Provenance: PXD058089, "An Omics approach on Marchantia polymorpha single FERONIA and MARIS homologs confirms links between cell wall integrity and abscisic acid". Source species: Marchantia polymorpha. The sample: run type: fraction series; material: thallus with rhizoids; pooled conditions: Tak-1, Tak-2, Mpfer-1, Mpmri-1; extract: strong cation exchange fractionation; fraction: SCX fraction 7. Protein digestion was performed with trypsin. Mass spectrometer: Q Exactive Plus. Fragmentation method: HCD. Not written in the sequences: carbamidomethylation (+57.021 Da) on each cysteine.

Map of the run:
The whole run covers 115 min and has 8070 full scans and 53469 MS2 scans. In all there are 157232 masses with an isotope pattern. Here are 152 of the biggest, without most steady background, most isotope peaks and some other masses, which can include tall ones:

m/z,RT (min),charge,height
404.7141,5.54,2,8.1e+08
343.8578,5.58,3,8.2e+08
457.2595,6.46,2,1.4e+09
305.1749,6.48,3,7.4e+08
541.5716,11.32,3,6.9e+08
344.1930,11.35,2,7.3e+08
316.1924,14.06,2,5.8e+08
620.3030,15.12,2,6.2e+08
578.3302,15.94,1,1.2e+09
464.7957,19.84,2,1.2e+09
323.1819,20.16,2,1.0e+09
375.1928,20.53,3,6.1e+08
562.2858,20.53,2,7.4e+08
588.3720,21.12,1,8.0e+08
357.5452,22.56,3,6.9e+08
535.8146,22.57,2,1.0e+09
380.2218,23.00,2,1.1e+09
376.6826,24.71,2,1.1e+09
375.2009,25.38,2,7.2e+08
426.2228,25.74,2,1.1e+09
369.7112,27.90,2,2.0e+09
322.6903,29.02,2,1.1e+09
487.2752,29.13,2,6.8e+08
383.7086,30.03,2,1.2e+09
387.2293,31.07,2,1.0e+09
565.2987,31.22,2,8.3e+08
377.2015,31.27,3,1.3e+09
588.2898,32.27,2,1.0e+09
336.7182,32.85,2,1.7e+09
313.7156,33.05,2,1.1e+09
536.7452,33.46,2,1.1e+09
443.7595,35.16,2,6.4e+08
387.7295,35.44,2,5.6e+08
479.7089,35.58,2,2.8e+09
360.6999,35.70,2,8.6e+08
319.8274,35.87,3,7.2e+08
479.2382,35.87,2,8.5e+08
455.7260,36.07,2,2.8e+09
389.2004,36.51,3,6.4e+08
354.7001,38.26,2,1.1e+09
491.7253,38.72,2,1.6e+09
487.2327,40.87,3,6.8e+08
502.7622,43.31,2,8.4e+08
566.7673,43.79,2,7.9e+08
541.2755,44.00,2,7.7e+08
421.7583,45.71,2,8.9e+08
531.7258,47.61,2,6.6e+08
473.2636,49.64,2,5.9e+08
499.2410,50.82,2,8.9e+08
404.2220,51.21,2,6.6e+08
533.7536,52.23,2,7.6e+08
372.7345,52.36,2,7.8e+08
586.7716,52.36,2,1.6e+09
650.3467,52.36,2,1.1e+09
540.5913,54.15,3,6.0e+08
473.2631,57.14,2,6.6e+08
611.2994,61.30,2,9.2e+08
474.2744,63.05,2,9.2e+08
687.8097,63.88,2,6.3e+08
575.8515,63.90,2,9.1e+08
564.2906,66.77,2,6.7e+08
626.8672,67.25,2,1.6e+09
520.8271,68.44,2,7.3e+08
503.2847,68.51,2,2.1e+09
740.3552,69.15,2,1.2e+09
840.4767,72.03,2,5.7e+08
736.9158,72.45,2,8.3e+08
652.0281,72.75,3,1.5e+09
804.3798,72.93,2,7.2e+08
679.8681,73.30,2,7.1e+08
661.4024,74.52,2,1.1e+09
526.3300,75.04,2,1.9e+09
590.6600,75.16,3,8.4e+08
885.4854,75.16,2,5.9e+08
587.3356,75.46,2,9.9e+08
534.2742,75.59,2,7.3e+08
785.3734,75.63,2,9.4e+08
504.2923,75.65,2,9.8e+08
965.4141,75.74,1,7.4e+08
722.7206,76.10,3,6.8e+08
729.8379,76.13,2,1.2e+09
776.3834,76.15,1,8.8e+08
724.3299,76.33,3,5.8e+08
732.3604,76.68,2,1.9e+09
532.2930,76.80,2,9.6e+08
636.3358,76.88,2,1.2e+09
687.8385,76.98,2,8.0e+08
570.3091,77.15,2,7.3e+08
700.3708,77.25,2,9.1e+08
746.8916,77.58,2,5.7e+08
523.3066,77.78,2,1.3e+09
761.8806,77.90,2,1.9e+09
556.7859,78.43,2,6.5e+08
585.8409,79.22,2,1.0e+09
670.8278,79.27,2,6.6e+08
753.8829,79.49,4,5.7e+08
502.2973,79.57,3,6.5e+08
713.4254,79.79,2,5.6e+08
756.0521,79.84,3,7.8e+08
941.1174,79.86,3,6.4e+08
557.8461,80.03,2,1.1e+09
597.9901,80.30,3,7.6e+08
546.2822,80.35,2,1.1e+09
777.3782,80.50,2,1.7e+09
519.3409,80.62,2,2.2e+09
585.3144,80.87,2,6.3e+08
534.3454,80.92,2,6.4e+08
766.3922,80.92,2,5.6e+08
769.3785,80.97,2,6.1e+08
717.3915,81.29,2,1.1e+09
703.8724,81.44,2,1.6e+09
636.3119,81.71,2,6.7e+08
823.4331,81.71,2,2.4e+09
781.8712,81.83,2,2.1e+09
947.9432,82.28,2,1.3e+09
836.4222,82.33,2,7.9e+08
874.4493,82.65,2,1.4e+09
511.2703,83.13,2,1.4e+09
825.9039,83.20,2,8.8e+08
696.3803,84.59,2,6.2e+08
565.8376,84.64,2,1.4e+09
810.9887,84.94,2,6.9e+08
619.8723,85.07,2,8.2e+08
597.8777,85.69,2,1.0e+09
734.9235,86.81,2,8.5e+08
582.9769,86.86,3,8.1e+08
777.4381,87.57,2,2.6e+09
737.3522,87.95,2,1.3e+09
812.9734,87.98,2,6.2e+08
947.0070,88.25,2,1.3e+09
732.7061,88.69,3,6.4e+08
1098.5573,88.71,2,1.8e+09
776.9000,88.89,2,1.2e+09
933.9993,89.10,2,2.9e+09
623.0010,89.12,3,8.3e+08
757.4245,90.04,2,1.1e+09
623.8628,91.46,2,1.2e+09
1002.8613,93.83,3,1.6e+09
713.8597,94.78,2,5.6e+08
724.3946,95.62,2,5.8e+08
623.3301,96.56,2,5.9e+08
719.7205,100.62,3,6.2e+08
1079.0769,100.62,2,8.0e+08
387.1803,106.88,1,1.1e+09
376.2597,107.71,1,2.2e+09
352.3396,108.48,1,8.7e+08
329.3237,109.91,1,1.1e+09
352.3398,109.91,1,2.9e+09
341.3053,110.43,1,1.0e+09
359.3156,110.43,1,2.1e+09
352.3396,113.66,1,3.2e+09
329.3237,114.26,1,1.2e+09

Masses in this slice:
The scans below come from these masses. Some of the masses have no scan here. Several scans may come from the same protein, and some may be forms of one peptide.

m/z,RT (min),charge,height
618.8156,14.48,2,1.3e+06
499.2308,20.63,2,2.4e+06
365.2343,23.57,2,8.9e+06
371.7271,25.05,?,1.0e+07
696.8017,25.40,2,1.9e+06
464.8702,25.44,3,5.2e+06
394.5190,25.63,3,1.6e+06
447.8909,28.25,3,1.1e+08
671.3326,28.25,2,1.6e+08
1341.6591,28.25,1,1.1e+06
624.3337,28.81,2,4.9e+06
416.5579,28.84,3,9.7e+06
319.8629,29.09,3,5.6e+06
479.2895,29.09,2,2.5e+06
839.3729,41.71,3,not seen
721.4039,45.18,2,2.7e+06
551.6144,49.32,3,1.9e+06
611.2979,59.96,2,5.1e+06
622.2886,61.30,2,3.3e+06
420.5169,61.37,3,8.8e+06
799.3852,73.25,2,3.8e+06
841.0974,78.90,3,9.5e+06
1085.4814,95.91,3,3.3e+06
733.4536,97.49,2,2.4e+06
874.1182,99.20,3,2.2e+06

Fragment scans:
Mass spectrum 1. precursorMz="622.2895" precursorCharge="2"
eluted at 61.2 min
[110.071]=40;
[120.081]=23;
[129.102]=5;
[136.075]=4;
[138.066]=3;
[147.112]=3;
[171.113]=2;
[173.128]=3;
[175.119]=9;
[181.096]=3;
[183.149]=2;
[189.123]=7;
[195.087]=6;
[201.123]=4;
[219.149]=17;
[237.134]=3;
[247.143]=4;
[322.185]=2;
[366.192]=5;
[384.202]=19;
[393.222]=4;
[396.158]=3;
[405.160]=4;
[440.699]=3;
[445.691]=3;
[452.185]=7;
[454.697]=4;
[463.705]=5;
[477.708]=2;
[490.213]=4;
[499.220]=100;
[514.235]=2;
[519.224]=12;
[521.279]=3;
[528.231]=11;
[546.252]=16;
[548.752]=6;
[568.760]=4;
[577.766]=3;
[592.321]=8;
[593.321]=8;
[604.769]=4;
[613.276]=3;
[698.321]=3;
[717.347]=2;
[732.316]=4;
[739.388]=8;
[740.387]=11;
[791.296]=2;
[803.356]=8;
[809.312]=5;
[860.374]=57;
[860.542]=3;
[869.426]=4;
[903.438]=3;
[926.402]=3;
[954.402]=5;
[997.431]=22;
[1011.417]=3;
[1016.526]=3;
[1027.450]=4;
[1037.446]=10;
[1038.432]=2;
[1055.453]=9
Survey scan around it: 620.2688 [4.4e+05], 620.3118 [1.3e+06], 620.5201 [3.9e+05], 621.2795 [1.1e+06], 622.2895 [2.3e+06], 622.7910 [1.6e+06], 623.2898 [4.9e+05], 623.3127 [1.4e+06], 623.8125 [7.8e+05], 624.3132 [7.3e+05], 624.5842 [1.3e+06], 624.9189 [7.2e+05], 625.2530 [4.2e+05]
Assignment: unidentified

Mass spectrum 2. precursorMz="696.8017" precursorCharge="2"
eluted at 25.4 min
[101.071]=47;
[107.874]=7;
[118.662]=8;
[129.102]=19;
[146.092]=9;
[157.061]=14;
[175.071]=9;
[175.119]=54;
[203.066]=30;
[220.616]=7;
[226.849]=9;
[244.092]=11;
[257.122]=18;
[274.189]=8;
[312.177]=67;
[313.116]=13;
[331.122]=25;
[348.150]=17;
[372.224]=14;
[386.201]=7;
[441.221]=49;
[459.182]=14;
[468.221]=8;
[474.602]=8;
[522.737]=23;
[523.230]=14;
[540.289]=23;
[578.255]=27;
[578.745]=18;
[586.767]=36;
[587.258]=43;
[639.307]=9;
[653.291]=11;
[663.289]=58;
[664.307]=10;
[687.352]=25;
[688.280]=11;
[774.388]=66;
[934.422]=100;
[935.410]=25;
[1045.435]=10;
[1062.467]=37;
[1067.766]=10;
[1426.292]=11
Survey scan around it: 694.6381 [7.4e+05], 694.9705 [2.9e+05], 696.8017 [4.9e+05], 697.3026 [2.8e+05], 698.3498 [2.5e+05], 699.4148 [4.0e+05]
Assignment: SDQQCSFVEHR
Conf.: 99%
Source protein: AP complex subunit sigma (Mp_6g09610, A0AAF6BQA3)
Identified fragments: immonium Q 101.071; a2 175.071; y1 175.119; b2 203.066; int DQ 244.092; int QQ 257.122; y2 312.177; b3-H2O 313.116; b3 331.122; y3 441.221; b4 459.182; y8-H2O++ 522.737; y8-NH3++ 523.230; y4 540.289; y9-H2O++ 586.767; y9-NH3++ 587.258; y10++ 653.291; y5 687.352; prec-NH3++ 688.280; y6 774.388; y7 934.422; y8-NH3 1045.435; y8 1062.467

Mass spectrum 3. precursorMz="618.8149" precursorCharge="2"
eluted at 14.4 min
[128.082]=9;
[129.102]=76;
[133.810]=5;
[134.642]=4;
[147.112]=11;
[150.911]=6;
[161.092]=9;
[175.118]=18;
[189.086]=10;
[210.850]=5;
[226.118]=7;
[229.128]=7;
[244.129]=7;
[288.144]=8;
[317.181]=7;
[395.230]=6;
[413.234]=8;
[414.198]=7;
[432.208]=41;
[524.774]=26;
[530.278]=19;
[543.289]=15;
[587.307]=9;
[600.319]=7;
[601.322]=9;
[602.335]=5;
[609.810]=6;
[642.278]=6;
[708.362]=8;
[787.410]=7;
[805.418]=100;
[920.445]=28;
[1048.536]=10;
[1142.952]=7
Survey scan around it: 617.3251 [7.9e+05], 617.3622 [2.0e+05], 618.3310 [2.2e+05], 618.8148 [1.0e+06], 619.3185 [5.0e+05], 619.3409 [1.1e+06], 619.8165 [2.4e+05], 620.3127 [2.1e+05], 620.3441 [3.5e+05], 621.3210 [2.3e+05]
Assignment: unassigned

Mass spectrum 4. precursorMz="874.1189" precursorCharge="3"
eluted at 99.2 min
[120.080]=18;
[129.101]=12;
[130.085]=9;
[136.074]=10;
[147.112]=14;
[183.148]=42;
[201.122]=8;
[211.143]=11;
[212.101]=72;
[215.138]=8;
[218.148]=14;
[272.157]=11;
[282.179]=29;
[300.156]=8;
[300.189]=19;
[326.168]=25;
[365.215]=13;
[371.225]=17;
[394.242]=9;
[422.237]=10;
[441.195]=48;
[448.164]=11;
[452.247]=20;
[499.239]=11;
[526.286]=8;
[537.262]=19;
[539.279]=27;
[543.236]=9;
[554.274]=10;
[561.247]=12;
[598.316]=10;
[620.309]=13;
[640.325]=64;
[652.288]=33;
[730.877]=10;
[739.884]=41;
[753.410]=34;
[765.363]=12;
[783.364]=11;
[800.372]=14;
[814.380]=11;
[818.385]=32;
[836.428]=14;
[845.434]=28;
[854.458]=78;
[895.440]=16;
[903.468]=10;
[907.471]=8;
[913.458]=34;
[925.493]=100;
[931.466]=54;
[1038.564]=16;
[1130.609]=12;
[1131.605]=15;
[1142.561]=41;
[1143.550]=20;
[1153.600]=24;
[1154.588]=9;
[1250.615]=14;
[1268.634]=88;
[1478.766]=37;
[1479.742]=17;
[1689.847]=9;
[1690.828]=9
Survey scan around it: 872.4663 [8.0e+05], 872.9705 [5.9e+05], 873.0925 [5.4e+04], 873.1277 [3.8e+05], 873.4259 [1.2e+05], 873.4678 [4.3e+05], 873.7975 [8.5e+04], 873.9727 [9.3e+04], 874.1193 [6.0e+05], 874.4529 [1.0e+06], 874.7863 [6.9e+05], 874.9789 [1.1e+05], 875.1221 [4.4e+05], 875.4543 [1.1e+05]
Assignment: VSLASGTSDIPNPIDDLATLTSSFAK
Conf.: 99%
Source protein: Peroxidase (AXG93_777s1100, A0A176VQM9)
Identified fragments: immonium F 120.080; y1-H2O 129.101; y1-NH3 130.085; y1 147.112; int IP-CO 183.148; y2-NH3 201.122; int IP 211.143; int PN 212.101; int TL 215.138; y2 218.148; int SLA 272.157; b3-H2O 282.179; b3 300.189; int DIP 326.168; y3 365.215; b4 371.225; int IPNP 422.237; int PIDD 441.195; y4 452.247; int PNPID 537.262; y5 539.279; int PIDDL 554.274; b7-H2O 598.316; y6 640.325; int PNPIDD 652.288; y14-H2O++ 730.877; y14++ 739.884; y7 753.410; b9-H2O 800.372; b9 818.385; y16-H2O++ 836.428; y16++ 845.434; y8 854.458; a10 903.468; y9-H2O 907.471; b10-H2O 913.458; y9 925.493; b10 931.466; y10 1038.564; b12 1142.561; y11 1153.600; y12-H2O 1250.615; y12 1268.634; y14 1478.766; y16 1689.847

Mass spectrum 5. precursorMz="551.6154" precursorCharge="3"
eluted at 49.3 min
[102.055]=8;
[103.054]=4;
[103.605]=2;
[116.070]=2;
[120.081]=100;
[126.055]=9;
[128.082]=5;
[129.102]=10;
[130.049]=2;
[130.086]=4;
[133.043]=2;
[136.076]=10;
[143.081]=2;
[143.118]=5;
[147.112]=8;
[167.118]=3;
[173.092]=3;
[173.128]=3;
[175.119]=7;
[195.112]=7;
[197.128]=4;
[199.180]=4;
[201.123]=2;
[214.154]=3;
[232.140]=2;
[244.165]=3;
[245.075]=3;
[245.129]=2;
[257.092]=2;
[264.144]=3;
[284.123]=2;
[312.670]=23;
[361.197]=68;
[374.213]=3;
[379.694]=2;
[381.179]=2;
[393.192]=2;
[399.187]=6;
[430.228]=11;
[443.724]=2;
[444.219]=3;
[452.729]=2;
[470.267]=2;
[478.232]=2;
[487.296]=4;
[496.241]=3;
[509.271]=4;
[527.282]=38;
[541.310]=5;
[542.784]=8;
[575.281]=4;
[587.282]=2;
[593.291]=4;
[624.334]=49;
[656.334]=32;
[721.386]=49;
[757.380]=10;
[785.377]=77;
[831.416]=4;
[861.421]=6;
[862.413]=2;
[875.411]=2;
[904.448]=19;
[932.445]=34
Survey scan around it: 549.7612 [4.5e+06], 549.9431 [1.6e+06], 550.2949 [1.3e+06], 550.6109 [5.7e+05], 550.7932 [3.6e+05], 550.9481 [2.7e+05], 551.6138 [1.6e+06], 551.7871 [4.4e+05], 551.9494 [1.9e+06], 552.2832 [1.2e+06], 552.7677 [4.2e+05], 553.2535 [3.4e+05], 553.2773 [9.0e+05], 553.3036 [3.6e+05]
Assignment: LREAADEFPPPPGEK
Conf.: 99%
Source protein: Phosphoacetylglucosamine mutase (AXG93_3016s1350, A0A176WDF6)
Identified fragments: immonium E 102.055; immonium F 120.081; y1-H2O 129.102; y1-NH3 130.086; int AA 143.081; y1 147.112; int PP-CO 167.118; int PP 195.112; int DE 245.075; int FP 245.129; y5++ 264.144; int PGE 284.123; y6++ 312.670; y7++ 361.197; int PPGE 381.179; b7++ 393.192; y4 430.228; b4 470.267; y5-H2O 509.271; y5 527.282; b5 541.310; int PPPPGE 575.281; y6 624.334; b6 656.334; y7 721.386; a7 757.380; b7 785.377; a8 904.448; b8 932.445

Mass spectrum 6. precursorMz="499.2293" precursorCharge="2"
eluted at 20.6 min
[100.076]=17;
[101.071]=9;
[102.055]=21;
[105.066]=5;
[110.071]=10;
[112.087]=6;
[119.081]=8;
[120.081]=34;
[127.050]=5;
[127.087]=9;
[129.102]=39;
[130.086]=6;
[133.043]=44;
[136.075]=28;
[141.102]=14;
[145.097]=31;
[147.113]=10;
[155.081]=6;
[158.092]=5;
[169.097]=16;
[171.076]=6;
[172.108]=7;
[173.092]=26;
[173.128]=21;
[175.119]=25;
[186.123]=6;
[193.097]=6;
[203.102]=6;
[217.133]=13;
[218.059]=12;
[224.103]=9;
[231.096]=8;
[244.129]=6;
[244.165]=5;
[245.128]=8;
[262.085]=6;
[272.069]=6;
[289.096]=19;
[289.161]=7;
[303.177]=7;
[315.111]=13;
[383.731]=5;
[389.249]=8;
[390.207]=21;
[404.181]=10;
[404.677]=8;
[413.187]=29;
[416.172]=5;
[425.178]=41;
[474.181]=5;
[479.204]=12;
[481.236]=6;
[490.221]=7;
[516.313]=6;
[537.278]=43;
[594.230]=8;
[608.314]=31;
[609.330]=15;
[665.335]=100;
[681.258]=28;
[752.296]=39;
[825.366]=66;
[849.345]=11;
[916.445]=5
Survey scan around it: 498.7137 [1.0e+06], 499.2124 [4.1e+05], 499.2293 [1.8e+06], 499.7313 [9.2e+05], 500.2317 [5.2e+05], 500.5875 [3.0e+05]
Assignment: ATCGAFTNR
Conf.: 99%
Source protein: Peroxidase (AXG93_777s1100, A0A176VQM9)
Identified fragments: immonium R-NH3 112.087; immonium F 120.081; immonium C(cam) 133.043; a2 145.097; b2-H2O 155.081; y1-NH3 158.092; b2 173.092; y1 175.119; int CG 218.059; int TC 262.085; int CGA 289.096; y2 289.161; b3-H2O 315.111; y3 390.207; y7-H2O++ 404.181; y7-NH3++ 404.677; y7++ 413.187; prec-H2O++ 490.221; y4 537.278; y5 608.314; y6 665.335; y7 825.366
Likely co-fragmented peptide: KDDDEEESQSGYGYGGKK, 4+, precursor 498.72. Ions: y1 147.113; b2 244.129; y4 389.249; b4 474.181; y6 609.330; y9 916.445

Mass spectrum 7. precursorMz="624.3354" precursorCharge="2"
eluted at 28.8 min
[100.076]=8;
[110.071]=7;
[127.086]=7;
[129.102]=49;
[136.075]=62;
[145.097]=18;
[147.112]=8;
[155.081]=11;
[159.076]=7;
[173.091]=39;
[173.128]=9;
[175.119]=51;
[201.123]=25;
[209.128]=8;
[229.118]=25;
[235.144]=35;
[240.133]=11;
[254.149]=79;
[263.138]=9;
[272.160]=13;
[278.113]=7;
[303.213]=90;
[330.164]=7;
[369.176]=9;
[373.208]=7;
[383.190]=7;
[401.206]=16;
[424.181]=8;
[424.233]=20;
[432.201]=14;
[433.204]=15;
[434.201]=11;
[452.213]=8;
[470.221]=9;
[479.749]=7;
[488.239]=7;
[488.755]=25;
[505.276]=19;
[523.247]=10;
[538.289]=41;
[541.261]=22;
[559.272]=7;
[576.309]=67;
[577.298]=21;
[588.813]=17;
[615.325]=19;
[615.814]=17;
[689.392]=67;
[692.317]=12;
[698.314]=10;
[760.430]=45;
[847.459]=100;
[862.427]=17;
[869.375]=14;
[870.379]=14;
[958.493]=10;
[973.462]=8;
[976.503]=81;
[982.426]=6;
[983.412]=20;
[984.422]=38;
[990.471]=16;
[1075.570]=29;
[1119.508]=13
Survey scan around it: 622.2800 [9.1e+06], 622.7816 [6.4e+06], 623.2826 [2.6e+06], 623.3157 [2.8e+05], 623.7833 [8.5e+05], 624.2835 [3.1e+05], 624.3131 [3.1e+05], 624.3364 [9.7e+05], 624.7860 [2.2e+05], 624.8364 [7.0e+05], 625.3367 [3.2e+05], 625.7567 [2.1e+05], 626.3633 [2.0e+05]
Assignment: ATVESAIASDKR
Conf.: 99%
Source protein: Peroxidase (AXG93_777s1100, A0A176VQM9)
Identified fragments: a2 145.097; b2-H2O 155.081; int SA 159.076; b2 173.091; int TV-CO 173.128; y1 175.119; int TV 201.123; int VE 229.118; b3-H2O 254.149; b3 272.160; y2 303.213; int TVE 330.164; a4 373.208; b4-H2O 383.190; b4 401.206; y8++ 424.233; b5-H2O 470.221; y9-H2O++ 479.749; y9++ 488.755; y4 505.276; y10++ 538.289; b6-H2O 541.261; b6 559.272; y5 576.309; y11++ 588.813; prec-H2O++ 615.325; prec-NH3++ 615.814; y6 689.392; y7 760.430; y8 847.459; y9-H2O 958.493; y9 976.503; y10 1075.570

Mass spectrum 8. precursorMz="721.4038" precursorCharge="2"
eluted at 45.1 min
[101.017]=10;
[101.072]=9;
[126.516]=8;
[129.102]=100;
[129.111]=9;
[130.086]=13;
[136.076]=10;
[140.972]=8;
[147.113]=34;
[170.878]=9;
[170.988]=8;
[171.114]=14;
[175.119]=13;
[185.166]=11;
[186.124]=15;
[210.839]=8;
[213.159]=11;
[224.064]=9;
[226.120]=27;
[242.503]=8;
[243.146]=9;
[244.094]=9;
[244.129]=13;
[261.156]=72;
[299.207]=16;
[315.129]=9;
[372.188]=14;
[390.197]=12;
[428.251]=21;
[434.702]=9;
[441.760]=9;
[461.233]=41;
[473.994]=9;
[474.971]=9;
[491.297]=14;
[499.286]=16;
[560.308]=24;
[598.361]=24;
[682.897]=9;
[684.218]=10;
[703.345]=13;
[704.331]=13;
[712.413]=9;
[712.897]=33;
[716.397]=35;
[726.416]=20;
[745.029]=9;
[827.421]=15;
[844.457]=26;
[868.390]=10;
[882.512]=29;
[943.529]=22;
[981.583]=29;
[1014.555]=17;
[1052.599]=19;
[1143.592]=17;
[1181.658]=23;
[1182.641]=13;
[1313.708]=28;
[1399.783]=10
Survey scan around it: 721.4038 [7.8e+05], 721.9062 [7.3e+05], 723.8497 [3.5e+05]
Assignment: KGIEAVQGVVAENK
Conf.: 99%
Source protein: Phosphoacetylglucosamine mutase (AXG93_3016s1350, A0A176WDF6)
Identified fragments: immonium Q 101.072; y1-H2O 129.102; y1-NH3 130.086; y1 147.113; int GI 171.114; b2 186.124; y2-H2O 243.146; int EN 244.094; y2-NH3 244.129; y2 261.156; b3 299.207; int AEN 315.129; y3-H2O 372.188; y3 390.197; b4 428.251; b9++ 441.760; y4 461.233; b10++ 491.297; b5 499.286; y5 560.308; b6 598.361; prec-NH3++ 712.897; y7 716.397; b7 726.416; y8-NH3 827.421; y8 844.457; b9 882.512; y9 943.529; b10 981.583; y10 1014.555; b11 1052.599; y11 1143.592; b12 1181.658; y13 1313.708

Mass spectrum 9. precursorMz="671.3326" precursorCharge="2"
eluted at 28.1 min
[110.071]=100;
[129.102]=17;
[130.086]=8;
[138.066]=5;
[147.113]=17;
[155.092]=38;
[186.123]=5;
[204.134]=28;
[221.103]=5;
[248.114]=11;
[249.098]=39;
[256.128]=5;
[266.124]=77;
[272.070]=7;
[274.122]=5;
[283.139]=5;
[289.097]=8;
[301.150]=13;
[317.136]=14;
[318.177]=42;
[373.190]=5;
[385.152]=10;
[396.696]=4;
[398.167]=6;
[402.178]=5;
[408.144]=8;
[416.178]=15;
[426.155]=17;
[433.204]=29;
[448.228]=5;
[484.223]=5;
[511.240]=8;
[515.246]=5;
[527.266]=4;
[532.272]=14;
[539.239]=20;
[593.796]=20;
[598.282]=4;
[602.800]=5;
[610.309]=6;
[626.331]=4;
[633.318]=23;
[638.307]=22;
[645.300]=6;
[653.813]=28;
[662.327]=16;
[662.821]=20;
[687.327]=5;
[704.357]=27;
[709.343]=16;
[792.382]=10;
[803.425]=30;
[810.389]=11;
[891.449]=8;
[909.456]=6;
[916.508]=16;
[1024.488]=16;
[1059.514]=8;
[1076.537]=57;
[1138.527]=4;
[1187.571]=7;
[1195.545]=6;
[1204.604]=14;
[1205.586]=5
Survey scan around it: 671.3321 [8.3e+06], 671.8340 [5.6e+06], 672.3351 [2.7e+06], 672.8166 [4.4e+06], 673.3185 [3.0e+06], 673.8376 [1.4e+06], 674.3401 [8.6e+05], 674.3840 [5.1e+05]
Assignment: HQCIVATVDNGK
Conf.: 99%
Source protein: 23 kDa subunit of oxygen evolving system of photosystem II (AXG93_509s1060, A0A176W9F6)
Identified fragments: immonium H 110.071; y1-H2O 129.102; y1-NH3 130.086; y1 147.113; y2-H2O 186.123; y2 204.134; b2-H2O 248.114; b2-NH3 249.098; b2 266.124; int CI 274.122; int QC 289.097; y3-NH3 301.150; y3 318.177; int CIV 373.190; b7-H2O++ 396.696; int QCI 402.178; b3-H2O 408.144; y4-NH3 416.178; b3 426.155; y4 433.204; a4 511.240; y5-NH3 515.246; y5 532.272; b4 539.239; y11-H2O++ 593.796; b11++ 598.282; y11++ 602.800; a5 610.309; y6 633.318; b5 638.307; prec-H2O++ 662.327; prec-NH3++ 662.821; y7-NH3 687.327; y7 704.357; b6 709.343; b7-H2O 792.382; y8 803.425; b7 810.389; b8-H2O 891.449; b8 909.456; y9 916.508; b9 1024.488; y10-NH3 1059.514; y10 1076.537; b10 1138.527; y11-NH3 1187.571; b11 1195.545; y11 1204.604

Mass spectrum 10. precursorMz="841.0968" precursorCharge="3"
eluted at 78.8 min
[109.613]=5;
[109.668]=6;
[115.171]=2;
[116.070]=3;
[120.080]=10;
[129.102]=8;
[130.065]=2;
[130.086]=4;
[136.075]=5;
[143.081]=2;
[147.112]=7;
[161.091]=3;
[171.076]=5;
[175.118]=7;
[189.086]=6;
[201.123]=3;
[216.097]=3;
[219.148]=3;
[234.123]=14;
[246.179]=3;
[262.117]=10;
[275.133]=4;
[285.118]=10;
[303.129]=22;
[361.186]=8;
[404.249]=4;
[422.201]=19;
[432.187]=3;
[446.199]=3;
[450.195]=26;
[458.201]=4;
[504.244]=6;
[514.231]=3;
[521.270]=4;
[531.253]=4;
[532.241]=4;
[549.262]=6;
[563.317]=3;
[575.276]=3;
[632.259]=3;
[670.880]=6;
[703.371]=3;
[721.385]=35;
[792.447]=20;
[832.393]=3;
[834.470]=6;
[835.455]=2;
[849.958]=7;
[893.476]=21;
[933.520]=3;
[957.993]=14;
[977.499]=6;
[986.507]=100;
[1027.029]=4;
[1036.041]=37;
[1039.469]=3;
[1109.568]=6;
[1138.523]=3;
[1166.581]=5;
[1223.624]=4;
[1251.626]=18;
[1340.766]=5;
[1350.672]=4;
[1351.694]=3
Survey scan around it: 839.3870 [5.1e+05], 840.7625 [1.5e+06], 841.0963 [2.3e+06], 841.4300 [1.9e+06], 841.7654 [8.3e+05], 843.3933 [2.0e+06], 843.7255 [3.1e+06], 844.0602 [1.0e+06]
Assignment: STNFVGESDSRPPNVVIPGYGTVK isolated at M+1
Conf.: 99%
Source protein: Phosphoacetylglucosamine mutase (AXG93_3016s1350, A0A176WDF6)
Identified fragments: immonium F 120.080; y1-H2O 129.102; y1-NH3 130.086; immonium Y 136.075; y1 147.112; a2 161.091; b2-H2O 171.076; b2 189.086; int TV 201.123; int TN 216.097; int NF-CO 234.123; y2 246.179; int NF 262.117; a3 275.133; b3-H2O 285.118; b3 303.129; int NFV 361.186; y4 404.249; a4 422.201; b4-H2O 432.187; int SDSR 446.199; b4 450.195; a5 521.270; b5-H2O 531.253; b5-NH3 532.241; b5 549.262; int PGYGTV 575.276; y13++ 670.880; y7-H2O 703.371; y7 721.385; y15++ 792.447; y8 834.470; y16++ 849.958; y17++ 893.476; y18++ 957.993; y19++ 986.507; y20-H2O++ 1027.029; y20++ 1036.041; y21++ 1109.568; y22++ 1166.581; y13 1340.766

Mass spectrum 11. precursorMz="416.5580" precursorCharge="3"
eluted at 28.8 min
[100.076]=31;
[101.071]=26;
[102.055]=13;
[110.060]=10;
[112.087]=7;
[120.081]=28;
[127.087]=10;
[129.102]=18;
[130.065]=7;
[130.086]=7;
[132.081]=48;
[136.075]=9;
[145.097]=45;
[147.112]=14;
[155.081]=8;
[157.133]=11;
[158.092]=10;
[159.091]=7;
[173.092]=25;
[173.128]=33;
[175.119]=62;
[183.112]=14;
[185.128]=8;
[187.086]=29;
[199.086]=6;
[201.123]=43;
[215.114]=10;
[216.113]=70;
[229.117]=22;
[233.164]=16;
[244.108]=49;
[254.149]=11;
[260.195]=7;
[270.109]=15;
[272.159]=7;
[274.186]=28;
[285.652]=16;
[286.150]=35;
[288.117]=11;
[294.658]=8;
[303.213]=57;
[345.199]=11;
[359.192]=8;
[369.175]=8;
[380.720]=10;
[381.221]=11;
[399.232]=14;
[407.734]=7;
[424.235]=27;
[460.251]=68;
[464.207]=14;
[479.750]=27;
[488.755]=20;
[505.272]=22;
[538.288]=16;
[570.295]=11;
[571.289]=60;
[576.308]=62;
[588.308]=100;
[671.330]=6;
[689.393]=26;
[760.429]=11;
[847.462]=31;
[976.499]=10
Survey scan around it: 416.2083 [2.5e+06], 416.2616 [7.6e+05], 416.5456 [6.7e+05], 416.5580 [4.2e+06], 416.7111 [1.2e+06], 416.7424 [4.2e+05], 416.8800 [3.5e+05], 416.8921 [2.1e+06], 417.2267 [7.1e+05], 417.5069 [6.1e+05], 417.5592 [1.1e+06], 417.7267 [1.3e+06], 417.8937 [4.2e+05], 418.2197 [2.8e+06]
The same neutral mass as scan 7, in a different charge state and at about the same time. Recurring here: that scan's y5, y6, y7, y8, y8++, y9, y9++ and y10++.
Assignment: ATVESAIASDKR
Conf.: 99%
Source protein: Peroxidase (AXG93_777s1100, A0A176VQM9)
Identified fragments: immonium E 102.055; immonium R-NH3 112.087; a2 145.097; b2-H2O 155.081; y1-NH3 158.092; b2 173.092; y1 175.119; b3-H2O 254.149; int ESA-H2O 270.109; b3 272.159; int ESA 288.117; y2 303.213; y6++ 345.199; y7++ 380.720; y8++ 424.235; y9-H2O++ 479.750; y9++ 488.755; y4 505.272; y10++ 538.288; y5 576.308; y6 689.393; y7 760.429; y8 847.462; y9 976.499

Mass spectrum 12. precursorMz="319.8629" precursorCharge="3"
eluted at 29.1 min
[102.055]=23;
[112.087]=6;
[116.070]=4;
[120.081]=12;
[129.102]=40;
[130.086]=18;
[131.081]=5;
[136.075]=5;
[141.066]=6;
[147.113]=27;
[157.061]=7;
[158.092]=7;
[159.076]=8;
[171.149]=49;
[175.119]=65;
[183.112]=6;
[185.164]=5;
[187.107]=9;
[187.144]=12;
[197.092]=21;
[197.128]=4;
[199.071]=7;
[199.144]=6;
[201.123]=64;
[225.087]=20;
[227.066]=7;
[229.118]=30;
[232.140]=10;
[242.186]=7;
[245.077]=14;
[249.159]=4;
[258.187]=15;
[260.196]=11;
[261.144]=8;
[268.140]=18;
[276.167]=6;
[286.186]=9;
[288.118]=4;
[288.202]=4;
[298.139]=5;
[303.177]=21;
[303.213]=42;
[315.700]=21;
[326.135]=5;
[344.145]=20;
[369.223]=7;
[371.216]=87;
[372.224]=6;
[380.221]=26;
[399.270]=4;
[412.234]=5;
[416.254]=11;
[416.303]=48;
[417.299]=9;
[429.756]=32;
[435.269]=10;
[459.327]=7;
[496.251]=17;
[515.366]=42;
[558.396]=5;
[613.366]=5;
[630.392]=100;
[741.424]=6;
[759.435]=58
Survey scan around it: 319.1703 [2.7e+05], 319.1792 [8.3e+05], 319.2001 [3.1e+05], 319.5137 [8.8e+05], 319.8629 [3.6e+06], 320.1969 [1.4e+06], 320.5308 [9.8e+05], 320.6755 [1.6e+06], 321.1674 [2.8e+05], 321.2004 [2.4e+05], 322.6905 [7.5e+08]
Assignment: VVEDVIKR
Conf.: 99%
Source protein: Phosphoacetylglucosamine mutase (AXG93_3016s1350, A0A176WDF6)
Identified fragments: immonium E 102.055; immonium R-NH3 112.087; y1-NH3 158.092; a2 171.149; y1 175.119; b2 199.144; int VE-CO 201.123; int ED-H2O 227.066; int VE 229.118; int IK 242.186; int ED 245.077; y4++ 258.187; y2-NH3 286.186; y2 303.213; y5++ 315.700; int VED-H2O 326.135; int VED 344.145; y6-H2O++ 371.216; y6++ 380.221; y3-NH3 399.270; y7++ 429.756; y4 515.366; y5-NH3 613.366; y5 630.392; y6-H2O 741.424; y6 759.435

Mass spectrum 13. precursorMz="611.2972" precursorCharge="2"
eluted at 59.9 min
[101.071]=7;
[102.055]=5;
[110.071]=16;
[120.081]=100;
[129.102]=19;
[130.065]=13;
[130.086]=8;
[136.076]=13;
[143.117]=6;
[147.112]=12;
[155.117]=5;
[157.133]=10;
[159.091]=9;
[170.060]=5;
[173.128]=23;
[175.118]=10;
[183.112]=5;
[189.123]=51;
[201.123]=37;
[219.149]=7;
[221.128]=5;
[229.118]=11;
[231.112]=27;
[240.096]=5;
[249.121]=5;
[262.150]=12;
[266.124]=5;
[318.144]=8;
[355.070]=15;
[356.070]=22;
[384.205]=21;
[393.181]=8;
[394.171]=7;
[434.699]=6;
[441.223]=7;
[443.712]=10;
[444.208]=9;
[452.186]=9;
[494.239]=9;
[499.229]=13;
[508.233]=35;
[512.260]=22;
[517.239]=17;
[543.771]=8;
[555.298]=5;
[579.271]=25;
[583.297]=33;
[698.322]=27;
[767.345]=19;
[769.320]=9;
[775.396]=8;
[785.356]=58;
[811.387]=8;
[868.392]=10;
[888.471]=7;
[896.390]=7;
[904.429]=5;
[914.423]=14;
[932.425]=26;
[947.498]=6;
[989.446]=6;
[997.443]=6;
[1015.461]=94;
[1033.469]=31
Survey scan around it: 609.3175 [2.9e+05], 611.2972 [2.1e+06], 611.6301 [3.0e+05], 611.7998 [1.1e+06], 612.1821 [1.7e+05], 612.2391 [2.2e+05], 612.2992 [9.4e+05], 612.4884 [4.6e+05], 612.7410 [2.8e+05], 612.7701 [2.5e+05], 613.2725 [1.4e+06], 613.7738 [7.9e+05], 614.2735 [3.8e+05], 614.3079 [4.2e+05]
Assignment: FVHGAADSFTVA
Conf.: 99%
Source protein: 23 kDa subunit of oxygen evolving system of photosystem II (AXG93_509s1060, A0A176W9F6)
Identified fragments: immonium H 110.071; immonium F 120.081; int TV-CO 173.128; int TV-H2O 183.112; y2 189.123; int TV 201.123; a2 219.149; int FT-CO 221.128; int FT-H2O 231.112; int FT 249.121; int HGA 266.124; b3 384.205; b8++ 393.181; b4 441.223; b10-H2O++ 508.233; b5 512.260; b10++ 517.239; a6 555.298; b6 583.297; b7 698.322; b8-H2O 767.345; b8 785.356; a9 904.429; b9 932.425; b10-H2O 1015.461; b10 1033.469

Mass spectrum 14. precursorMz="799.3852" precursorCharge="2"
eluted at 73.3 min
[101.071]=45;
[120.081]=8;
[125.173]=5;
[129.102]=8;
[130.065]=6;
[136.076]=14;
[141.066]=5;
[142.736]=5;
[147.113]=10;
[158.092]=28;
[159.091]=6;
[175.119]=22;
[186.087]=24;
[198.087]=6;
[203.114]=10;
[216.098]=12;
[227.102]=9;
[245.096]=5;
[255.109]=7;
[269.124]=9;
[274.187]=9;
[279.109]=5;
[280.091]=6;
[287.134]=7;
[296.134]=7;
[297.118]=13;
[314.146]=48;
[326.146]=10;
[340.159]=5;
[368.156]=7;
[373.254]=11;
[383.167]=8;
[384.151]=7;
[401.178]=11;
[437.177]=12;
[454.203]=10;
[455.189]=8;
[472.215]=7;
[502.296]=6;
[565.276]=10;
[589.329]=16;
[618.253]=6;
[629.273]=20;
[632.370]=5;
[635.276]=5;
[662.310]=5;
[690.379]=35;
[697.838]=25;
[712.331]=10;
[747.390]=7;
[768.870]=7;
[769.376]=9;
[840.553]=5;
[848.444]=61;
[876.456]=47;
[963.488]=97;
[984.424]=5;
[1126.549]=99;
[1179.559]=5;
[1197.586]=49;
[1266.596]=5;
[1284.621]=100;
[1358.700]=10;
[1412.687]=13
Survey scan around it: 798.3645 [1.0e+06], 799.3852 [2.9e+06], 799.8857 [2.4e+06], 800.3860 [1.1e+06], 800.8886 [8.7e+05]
Assignment: NAQSAYSWTSEVVR
Conf.: 99%
Source protein: Peroxidase (AXG93_777s1100, A0A176VQM9)
Identified fragments: immonium Q 101.071; immonium Y 136.076; a2 158.092; immonium W 159.091; y1 175.119; b2 186.087; int QS-H2O 198.087; int QS 216.098; int AQS-H2O 269.124; y2 274.187; int AQS 287.134; b3-H2O 296.134; b3-NH3 297.118; b3 314.146; y3 373.254; b4-H2O 383.167; b4-NH3 384.151; b4 401.178; b5-H2O 454.203; b5-NH3 455.189; b5 472.215; y4 502.296; y5 589.329; b6-NH3 618.253; b6 635.276; y6 690.379; y12-H2O++ 697.838; y7 876.456; y8 963.488; y9 1126.549; y10 1197.586; y11 1284.621; y12 1412.687

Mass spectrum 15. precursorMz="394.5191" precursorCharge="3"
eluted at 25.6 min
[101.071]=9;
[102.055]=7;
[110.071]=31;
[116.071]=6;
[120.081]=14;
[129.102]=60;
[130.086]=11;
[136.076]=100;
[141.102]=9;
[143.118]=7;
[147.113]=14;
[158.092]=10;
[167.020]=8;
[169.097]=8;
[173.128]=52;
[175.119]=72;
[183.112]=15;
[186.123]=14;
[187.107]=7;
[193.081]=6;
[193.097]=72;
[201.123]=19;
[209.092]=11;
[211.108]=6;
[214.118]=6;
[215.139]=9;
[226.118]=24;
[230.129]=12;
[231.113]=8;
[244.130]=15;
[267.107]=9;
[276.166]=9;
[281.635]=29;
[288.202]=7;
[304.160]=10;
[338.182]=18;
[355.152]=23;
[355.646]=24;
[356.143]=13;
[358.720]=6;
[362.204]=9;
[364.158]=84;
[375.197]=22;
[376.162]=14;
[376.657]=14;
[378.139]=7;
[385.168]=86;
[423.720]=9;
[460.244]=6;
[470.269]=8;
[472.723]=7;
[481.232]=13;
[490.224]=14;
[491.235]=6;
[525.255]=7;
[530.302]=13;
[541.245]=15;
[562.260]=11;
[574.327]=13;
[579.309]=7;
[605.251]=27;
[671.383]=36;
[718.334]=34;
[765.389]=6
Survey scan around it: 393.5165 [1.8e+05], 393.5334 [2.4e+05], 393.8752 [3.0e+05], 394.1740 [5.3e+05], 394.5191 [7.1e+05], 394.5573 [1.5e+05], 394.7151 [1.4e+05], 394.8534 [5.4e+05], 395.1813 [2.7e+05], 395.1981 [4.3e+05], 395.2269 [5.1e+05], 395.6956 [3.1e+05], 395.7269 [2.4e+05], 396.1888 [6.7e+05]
Assignment: GYDKIDDAER
Conf.: 99%
Source protein: Dirigent protein (Mp_7g14300, A0AAF6BZH7)
Identified fragments: immonium E 102.055; immonium Y 136.076; y1-NH3 158.092; y1 175.119; a2 193.097; y2 304.160; y3 375.197; y7++ 423.720; y8-NH3++ 472.723; y8++ 481.232; y4 490.224; y5 605.251; y6 718.334

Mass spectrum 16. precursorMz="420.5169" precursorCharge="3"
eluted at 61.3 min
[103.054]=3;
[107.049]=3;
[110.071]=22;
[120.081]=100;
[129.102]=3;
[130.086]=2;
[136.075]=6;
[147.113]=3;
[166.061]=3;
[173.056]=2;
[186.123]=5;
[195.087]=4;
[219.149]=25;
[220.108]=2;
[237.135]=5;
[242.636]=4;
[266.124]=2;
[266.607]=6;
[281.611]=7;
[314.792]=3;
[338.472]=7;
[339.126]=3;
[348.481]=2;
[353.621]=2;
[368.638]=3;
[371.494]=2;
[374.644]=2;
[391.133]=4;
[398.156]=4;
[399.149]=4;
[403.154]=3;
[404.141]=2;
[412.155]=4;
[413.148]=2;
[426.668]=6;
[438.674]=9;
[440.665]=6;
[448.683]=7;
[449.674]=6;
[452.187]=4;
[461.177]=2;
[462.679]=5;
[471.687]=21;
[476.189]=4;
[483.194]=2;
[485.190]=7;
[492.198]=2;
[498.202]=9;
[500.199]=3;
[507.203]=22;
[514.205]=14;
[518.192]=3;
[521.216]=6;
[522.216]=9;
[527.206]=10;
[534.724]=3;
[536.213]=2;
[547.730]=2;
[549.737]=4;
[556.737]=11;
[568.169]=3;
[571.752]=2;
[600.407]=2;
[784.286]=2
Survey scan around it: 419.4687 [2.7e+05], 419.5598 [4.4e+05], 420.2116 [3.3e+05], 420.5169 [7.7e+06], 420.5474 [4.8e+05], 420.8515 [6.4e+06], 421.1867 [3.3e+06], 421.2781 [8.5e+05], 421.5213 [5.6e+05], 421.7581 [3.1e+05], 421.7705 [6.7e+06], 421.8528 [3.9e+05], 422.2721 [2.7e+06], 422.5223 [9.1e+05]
Assignment: FVHGAADSFTVA with a calcium ion in place of two protons (+37.947 Da) (unlocalised)
Conf.: 40%
Source protein: 23 kDa subunit of oxygen evolving system of photosystem II (AXG93_509s1060, A0A176W9F6), if the peptide is right
Identified fragments: immonium H 110.071; immonium F 120.081; int HG 195.087; a2 219.149; int VH 237.135; int HGA 266.124; y10+++ 338.472; b7++ 368.638; y11+++ 371.494; b8-H2O++ 403.154; b8++ 412.155; y10-H2O++ 498.202; y10++ 507.203; b10-H2O++ 527.206; b10++ 536.213; y11-H2O++ 547.730; y11++ 556.737

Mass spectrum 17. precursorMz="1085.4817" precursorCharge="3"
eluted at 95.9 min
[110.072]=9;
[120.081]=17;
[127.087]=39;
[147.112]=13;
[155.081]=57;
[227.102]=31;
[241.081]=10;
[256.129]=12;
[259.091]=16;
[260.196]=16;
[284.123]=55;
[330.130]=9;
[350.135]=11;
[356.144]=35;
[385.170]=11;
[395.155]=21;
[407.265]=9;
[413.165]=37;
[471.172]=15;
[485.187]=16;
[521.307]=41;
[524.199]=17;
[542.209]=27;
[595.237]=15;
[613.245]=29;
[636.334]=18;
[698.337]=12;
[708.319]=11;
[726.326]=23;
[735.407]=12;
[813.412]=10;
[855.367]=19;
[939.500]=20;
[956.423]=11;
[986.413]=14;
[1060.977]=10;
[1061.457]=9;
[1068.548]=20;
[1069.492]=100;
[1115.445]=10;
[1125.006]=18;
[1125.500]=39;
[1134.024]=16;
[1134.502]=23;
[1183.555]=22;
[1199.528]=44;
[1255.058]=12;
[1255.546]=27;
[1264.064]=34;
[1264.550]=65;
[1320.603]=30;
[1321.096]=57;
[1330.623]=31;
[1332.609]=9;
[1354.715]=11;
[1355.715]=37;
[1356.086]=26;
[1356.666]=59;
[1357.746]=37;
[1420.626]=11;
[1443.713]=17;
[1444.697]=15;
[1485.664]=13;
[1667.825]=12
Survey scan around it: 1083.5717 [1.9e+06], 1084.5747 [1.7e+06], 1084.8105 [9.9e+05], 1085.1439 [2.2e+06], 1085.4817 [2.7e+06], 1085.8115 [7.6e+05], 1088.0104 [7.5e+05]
Assignment: GPEEEALEMEPEEDSHLFDEGFVDNFLK isolated at M+2
Conf.: 99%
Source protein: CP-type G domain-containing protein (Mp_1g10240, A0AAF6ANK2)
Identified fragments: immonium H 110.072; immonium F 120.081; a2 127.087; y1 147.112; b2 155.081; int PE 227.102; int EE-H2O 241.081; a3 256.129; int EE 259.091; y2 260.196; b3 284.123; int EEA 330.130; int PEE 356.144; a4 385.170; b4-H2O 395.155; y3 407.265; b4 413.165; int PEED 471.172; int PEEE 485.187; y4 521.307; b5-H2O 524.199; b5 542.209; b6-H2O 595.237; b6 613.245; y5 636.334; a7 698.337; b7-H2O 708.319; b7 726.326; y6 735.407; b8 855.367; y8 939.500; y16++ 956.423; b9 986.413; y18-NH3++ 1060.977; y9 1068.548; y18++ 1069.492; b10 1115.445; y19-H2O++ 1125.006; y19-NH3++ 1125.500; y19++ 1134.024; y10 1183.555; y20++ 1199.528; y21-H2O++ 1255.058; y21-NH3++ 1255.546; y21++ 1264.064; y22++ 1320.603; y22++ M+1 1321.096; y11 1330.623; y23++ 1356.086; y24++ 1420.626; y12 1443.713; y14 1667.825

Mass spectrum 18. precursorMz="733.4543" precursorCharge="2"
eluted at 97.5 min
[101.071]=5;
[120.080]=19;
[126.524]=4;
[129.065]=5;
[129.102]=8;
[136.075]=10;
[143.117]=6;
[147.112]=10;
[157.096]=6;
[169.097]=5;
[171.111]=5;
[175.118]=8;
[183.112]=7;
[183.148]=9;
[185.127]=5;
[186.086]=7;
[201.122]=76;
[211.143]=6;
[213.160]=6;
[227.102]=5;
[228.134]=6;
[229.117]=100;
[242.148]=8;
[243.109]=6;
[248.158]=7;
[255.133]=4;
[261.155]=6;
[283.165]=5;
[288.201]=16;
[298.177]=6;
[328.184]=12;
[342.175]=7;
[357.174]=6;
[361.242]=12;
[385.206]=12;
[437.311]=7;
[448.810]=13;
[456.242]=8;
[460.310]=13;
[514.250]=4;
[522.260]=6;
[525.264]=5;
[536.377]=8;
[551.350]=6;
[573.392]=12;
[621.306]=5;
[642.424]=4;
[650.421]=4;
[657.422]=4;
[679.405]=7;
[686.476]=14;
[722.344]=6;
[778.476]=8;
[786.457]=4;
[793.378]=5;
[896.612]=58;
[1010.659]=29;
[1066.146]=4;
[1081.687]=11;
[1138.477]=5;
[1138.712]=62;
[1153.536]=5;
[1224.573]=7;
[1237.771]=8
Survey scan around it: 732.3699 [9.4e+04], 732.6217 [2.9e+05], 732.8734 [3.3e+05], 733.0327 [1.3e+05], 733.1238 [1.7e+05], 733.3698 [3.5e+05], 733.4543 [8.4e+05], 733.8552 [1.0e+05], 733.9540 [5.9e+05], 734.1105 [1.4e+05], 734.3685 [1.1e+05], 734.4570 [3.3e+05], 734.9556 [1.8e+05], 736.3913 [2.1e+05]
Assignment: DLVGANPIILVLTK
Conf.: 99%
Source protein: CP-type G domain-containing protein (Mp_1g10240, A0AAF6ANK2)
Identified fragments: int GA-CO 101.071; int GA 129.065; y1-H2O 129.102; y1 147.112; int VG 157.096; int PI-CO 183.148; int AN 186.086; a2 201.122; int PI 211.143; int LV 213.160; int VGA 228.134; b2 229.117; int GAN 243.109; y2 248.158; b3 328.184; int VGAN 342.175; y3 361.242; b4 385.206; int PIIL 437.311; y8++ 448.810; b5 456.242; y4 460.310; int PIILV 536.377; y5 573.392; y6 686.476; y8 896.612; y9 1010.659; y10 1081.687; y11 1138.712; y12 1237.771

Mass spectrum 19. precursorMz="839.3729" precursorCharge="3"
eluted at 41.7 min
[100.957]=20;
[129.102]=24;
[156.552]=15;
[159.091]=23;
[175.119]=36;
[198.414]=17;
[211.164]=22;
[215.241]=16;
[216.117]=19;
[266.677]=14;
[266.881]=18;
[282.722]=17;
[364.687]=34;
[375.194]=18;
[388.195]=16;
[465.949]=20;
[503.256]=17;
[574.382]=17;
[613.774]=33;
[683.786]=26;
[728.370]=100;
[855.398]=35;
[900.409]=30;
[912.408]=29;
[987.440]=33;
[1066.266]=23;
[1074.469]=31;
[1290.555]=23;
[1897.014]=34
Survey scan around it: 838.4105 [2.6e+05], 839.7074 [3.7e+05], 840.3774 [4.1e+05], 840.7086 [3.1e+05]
Assignment: SGSRPSPGEGWGASESSGDPQQAER
Conf.: 90%
Source protein: CP-type G domain-containing protein (Mp_1g10240, A0AAF6ANK2)
Identified fragments: immonium W 159.091; y1 175.119; y6++ 364.687; y3 375.194; b4 388.195; y4 503.256; b13++ 613.774; y6 728.370; b9 855.398; y8 900.409; b10 912.408; y9 987.440; y10 1074.469; y12 1290.555

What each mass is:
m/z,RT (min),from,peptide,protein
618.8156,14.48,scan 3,no label,-
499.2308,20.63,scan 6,ATCGAFTNR,Peroxidase (A0A176VQM9)
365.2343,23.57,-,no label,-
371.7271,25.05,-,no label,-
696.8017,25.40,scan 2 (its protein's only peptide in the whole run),SDQQCSFVEHR,AP complex subunit sigma (A0AAF6BQA3) (rests on one peptide)
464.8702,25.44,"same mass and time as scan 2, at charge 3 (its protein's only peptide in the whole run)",SDQQCSFVEHR,AP complex subunit sigma (A0AAF6BQA3) (rests on one peptide)
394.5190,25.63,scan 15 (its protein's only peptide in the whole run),GYDKIDDAER,Dirigent protein (A0AAF6BZH7) (rests on one peptide)
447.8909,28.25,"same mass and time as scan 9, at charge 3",HQCIVATVDNGK,23 kDa subunit of oxygen evolving system of photosystem II (A0A176W9F6)
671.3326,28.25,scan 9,HQCIVATVDNGK,23 kDa subunit of oxygen evolving system of photosystem II (A0A176W9F6)
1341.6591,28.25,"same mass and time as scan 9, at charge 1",HQCIVATVDNGK,23 kDa subunit of oxygen evolving system of photosystem II (A0A176W9F6)
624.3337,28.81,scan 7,ATVESAIASDKR,Peroxidase (A0A176VQM9)
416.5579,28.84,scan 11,ATVESAIASDKR,Peroxidase (A0A176VQM9)
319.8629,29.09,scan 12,VVEDVIKR,Phosphoacetylglucosamine mutase (A0A176WDF6)
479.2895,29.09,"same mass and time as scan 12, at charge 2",VVEDVIKR,Phosphoacetylglucosamine mutase (A0A176WDF6)
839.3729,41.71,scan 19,SGSRPSPGEGWGASESSGDPQQAER,CP-type G domain-containing protein (A0AAF6ANK2)
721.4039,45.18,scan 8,KGIEAVQGVVAENK,Phosphoacetylglucosamine mutase (A0A176WDF6)
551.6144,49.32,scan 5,LREAADEFPPPPGEK,Phosphoacetylglucosamine mutase (A0A176WDF6)
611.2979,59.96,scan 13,FVHGAADSFTVA,23 kDa subunit of oxygen evolving system of photosystem II (A0A176W9F6)
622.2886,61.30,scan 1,no label,-
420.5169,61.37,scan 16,FVHGAADSFTVA with a calcium ion in place of two protons (+37.947 Da) (unlocalised) (only a guess),"23 kDa subunit of oxygen evolving system of photosystem II (A0A176W9F6), if the peptide is right"
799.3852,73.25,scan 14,NAQSAYSWTSEVVR,Peroxidase (A0A176VQM9)
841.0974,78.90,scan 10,STNFVGESDSRPPNVVIPGYGTVK isolated at M+1,Phosphoacetylglucosamine mutase (A0A176WDF6)
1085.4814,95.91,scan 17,GPEEEALEMEPEEDSHLFDEGFVDNFLK isolated at M+2,CP-type G domain-containing protein (A0AAF6ANK2)
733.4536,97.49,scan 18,DLVGANPIILVLTK,CP-type G domain-containing protein (A0AAF6ANK2)
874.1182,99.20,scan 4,VSLASGTSDIPNPIDDLATLTSSFAK,Peroxidase (A0A176VQM9)

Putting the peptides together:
- Scans 4, 6, 7, 11 and 14: 4 peptides of Peroxidase (AXG93_777s1100, A0A176VQM9). These scans cover residues 40-51, 147-172, 192-200 and 281-294 of its 321 residues.
- Scans 5, 8, 10 and 12: 4 peptides of Phosphoacetylglucosamine mutase (AXG93_3016s1350, A0A176WDF6). These scans cover residues 111-125, 211-218, 249-262 and 431-454 of its 671 residues.
- Scans 9 and 13: 2 peptides of 23 kDa subunit of oxygen evolving system of photosystem II (AXG93_509s1060, A0A176W9F6). These scans cover residues 365-376 and 396-407 of its 407 residues. Scan 16 may belong here too.
- Scans 17, 18 and 19: 3 peptides of CP-type G domain-containing protein (Mp_1g10240, A0AAF6ANK2). These scans cover residues 95-119, 315-328 and 485-512 of its 737 residues.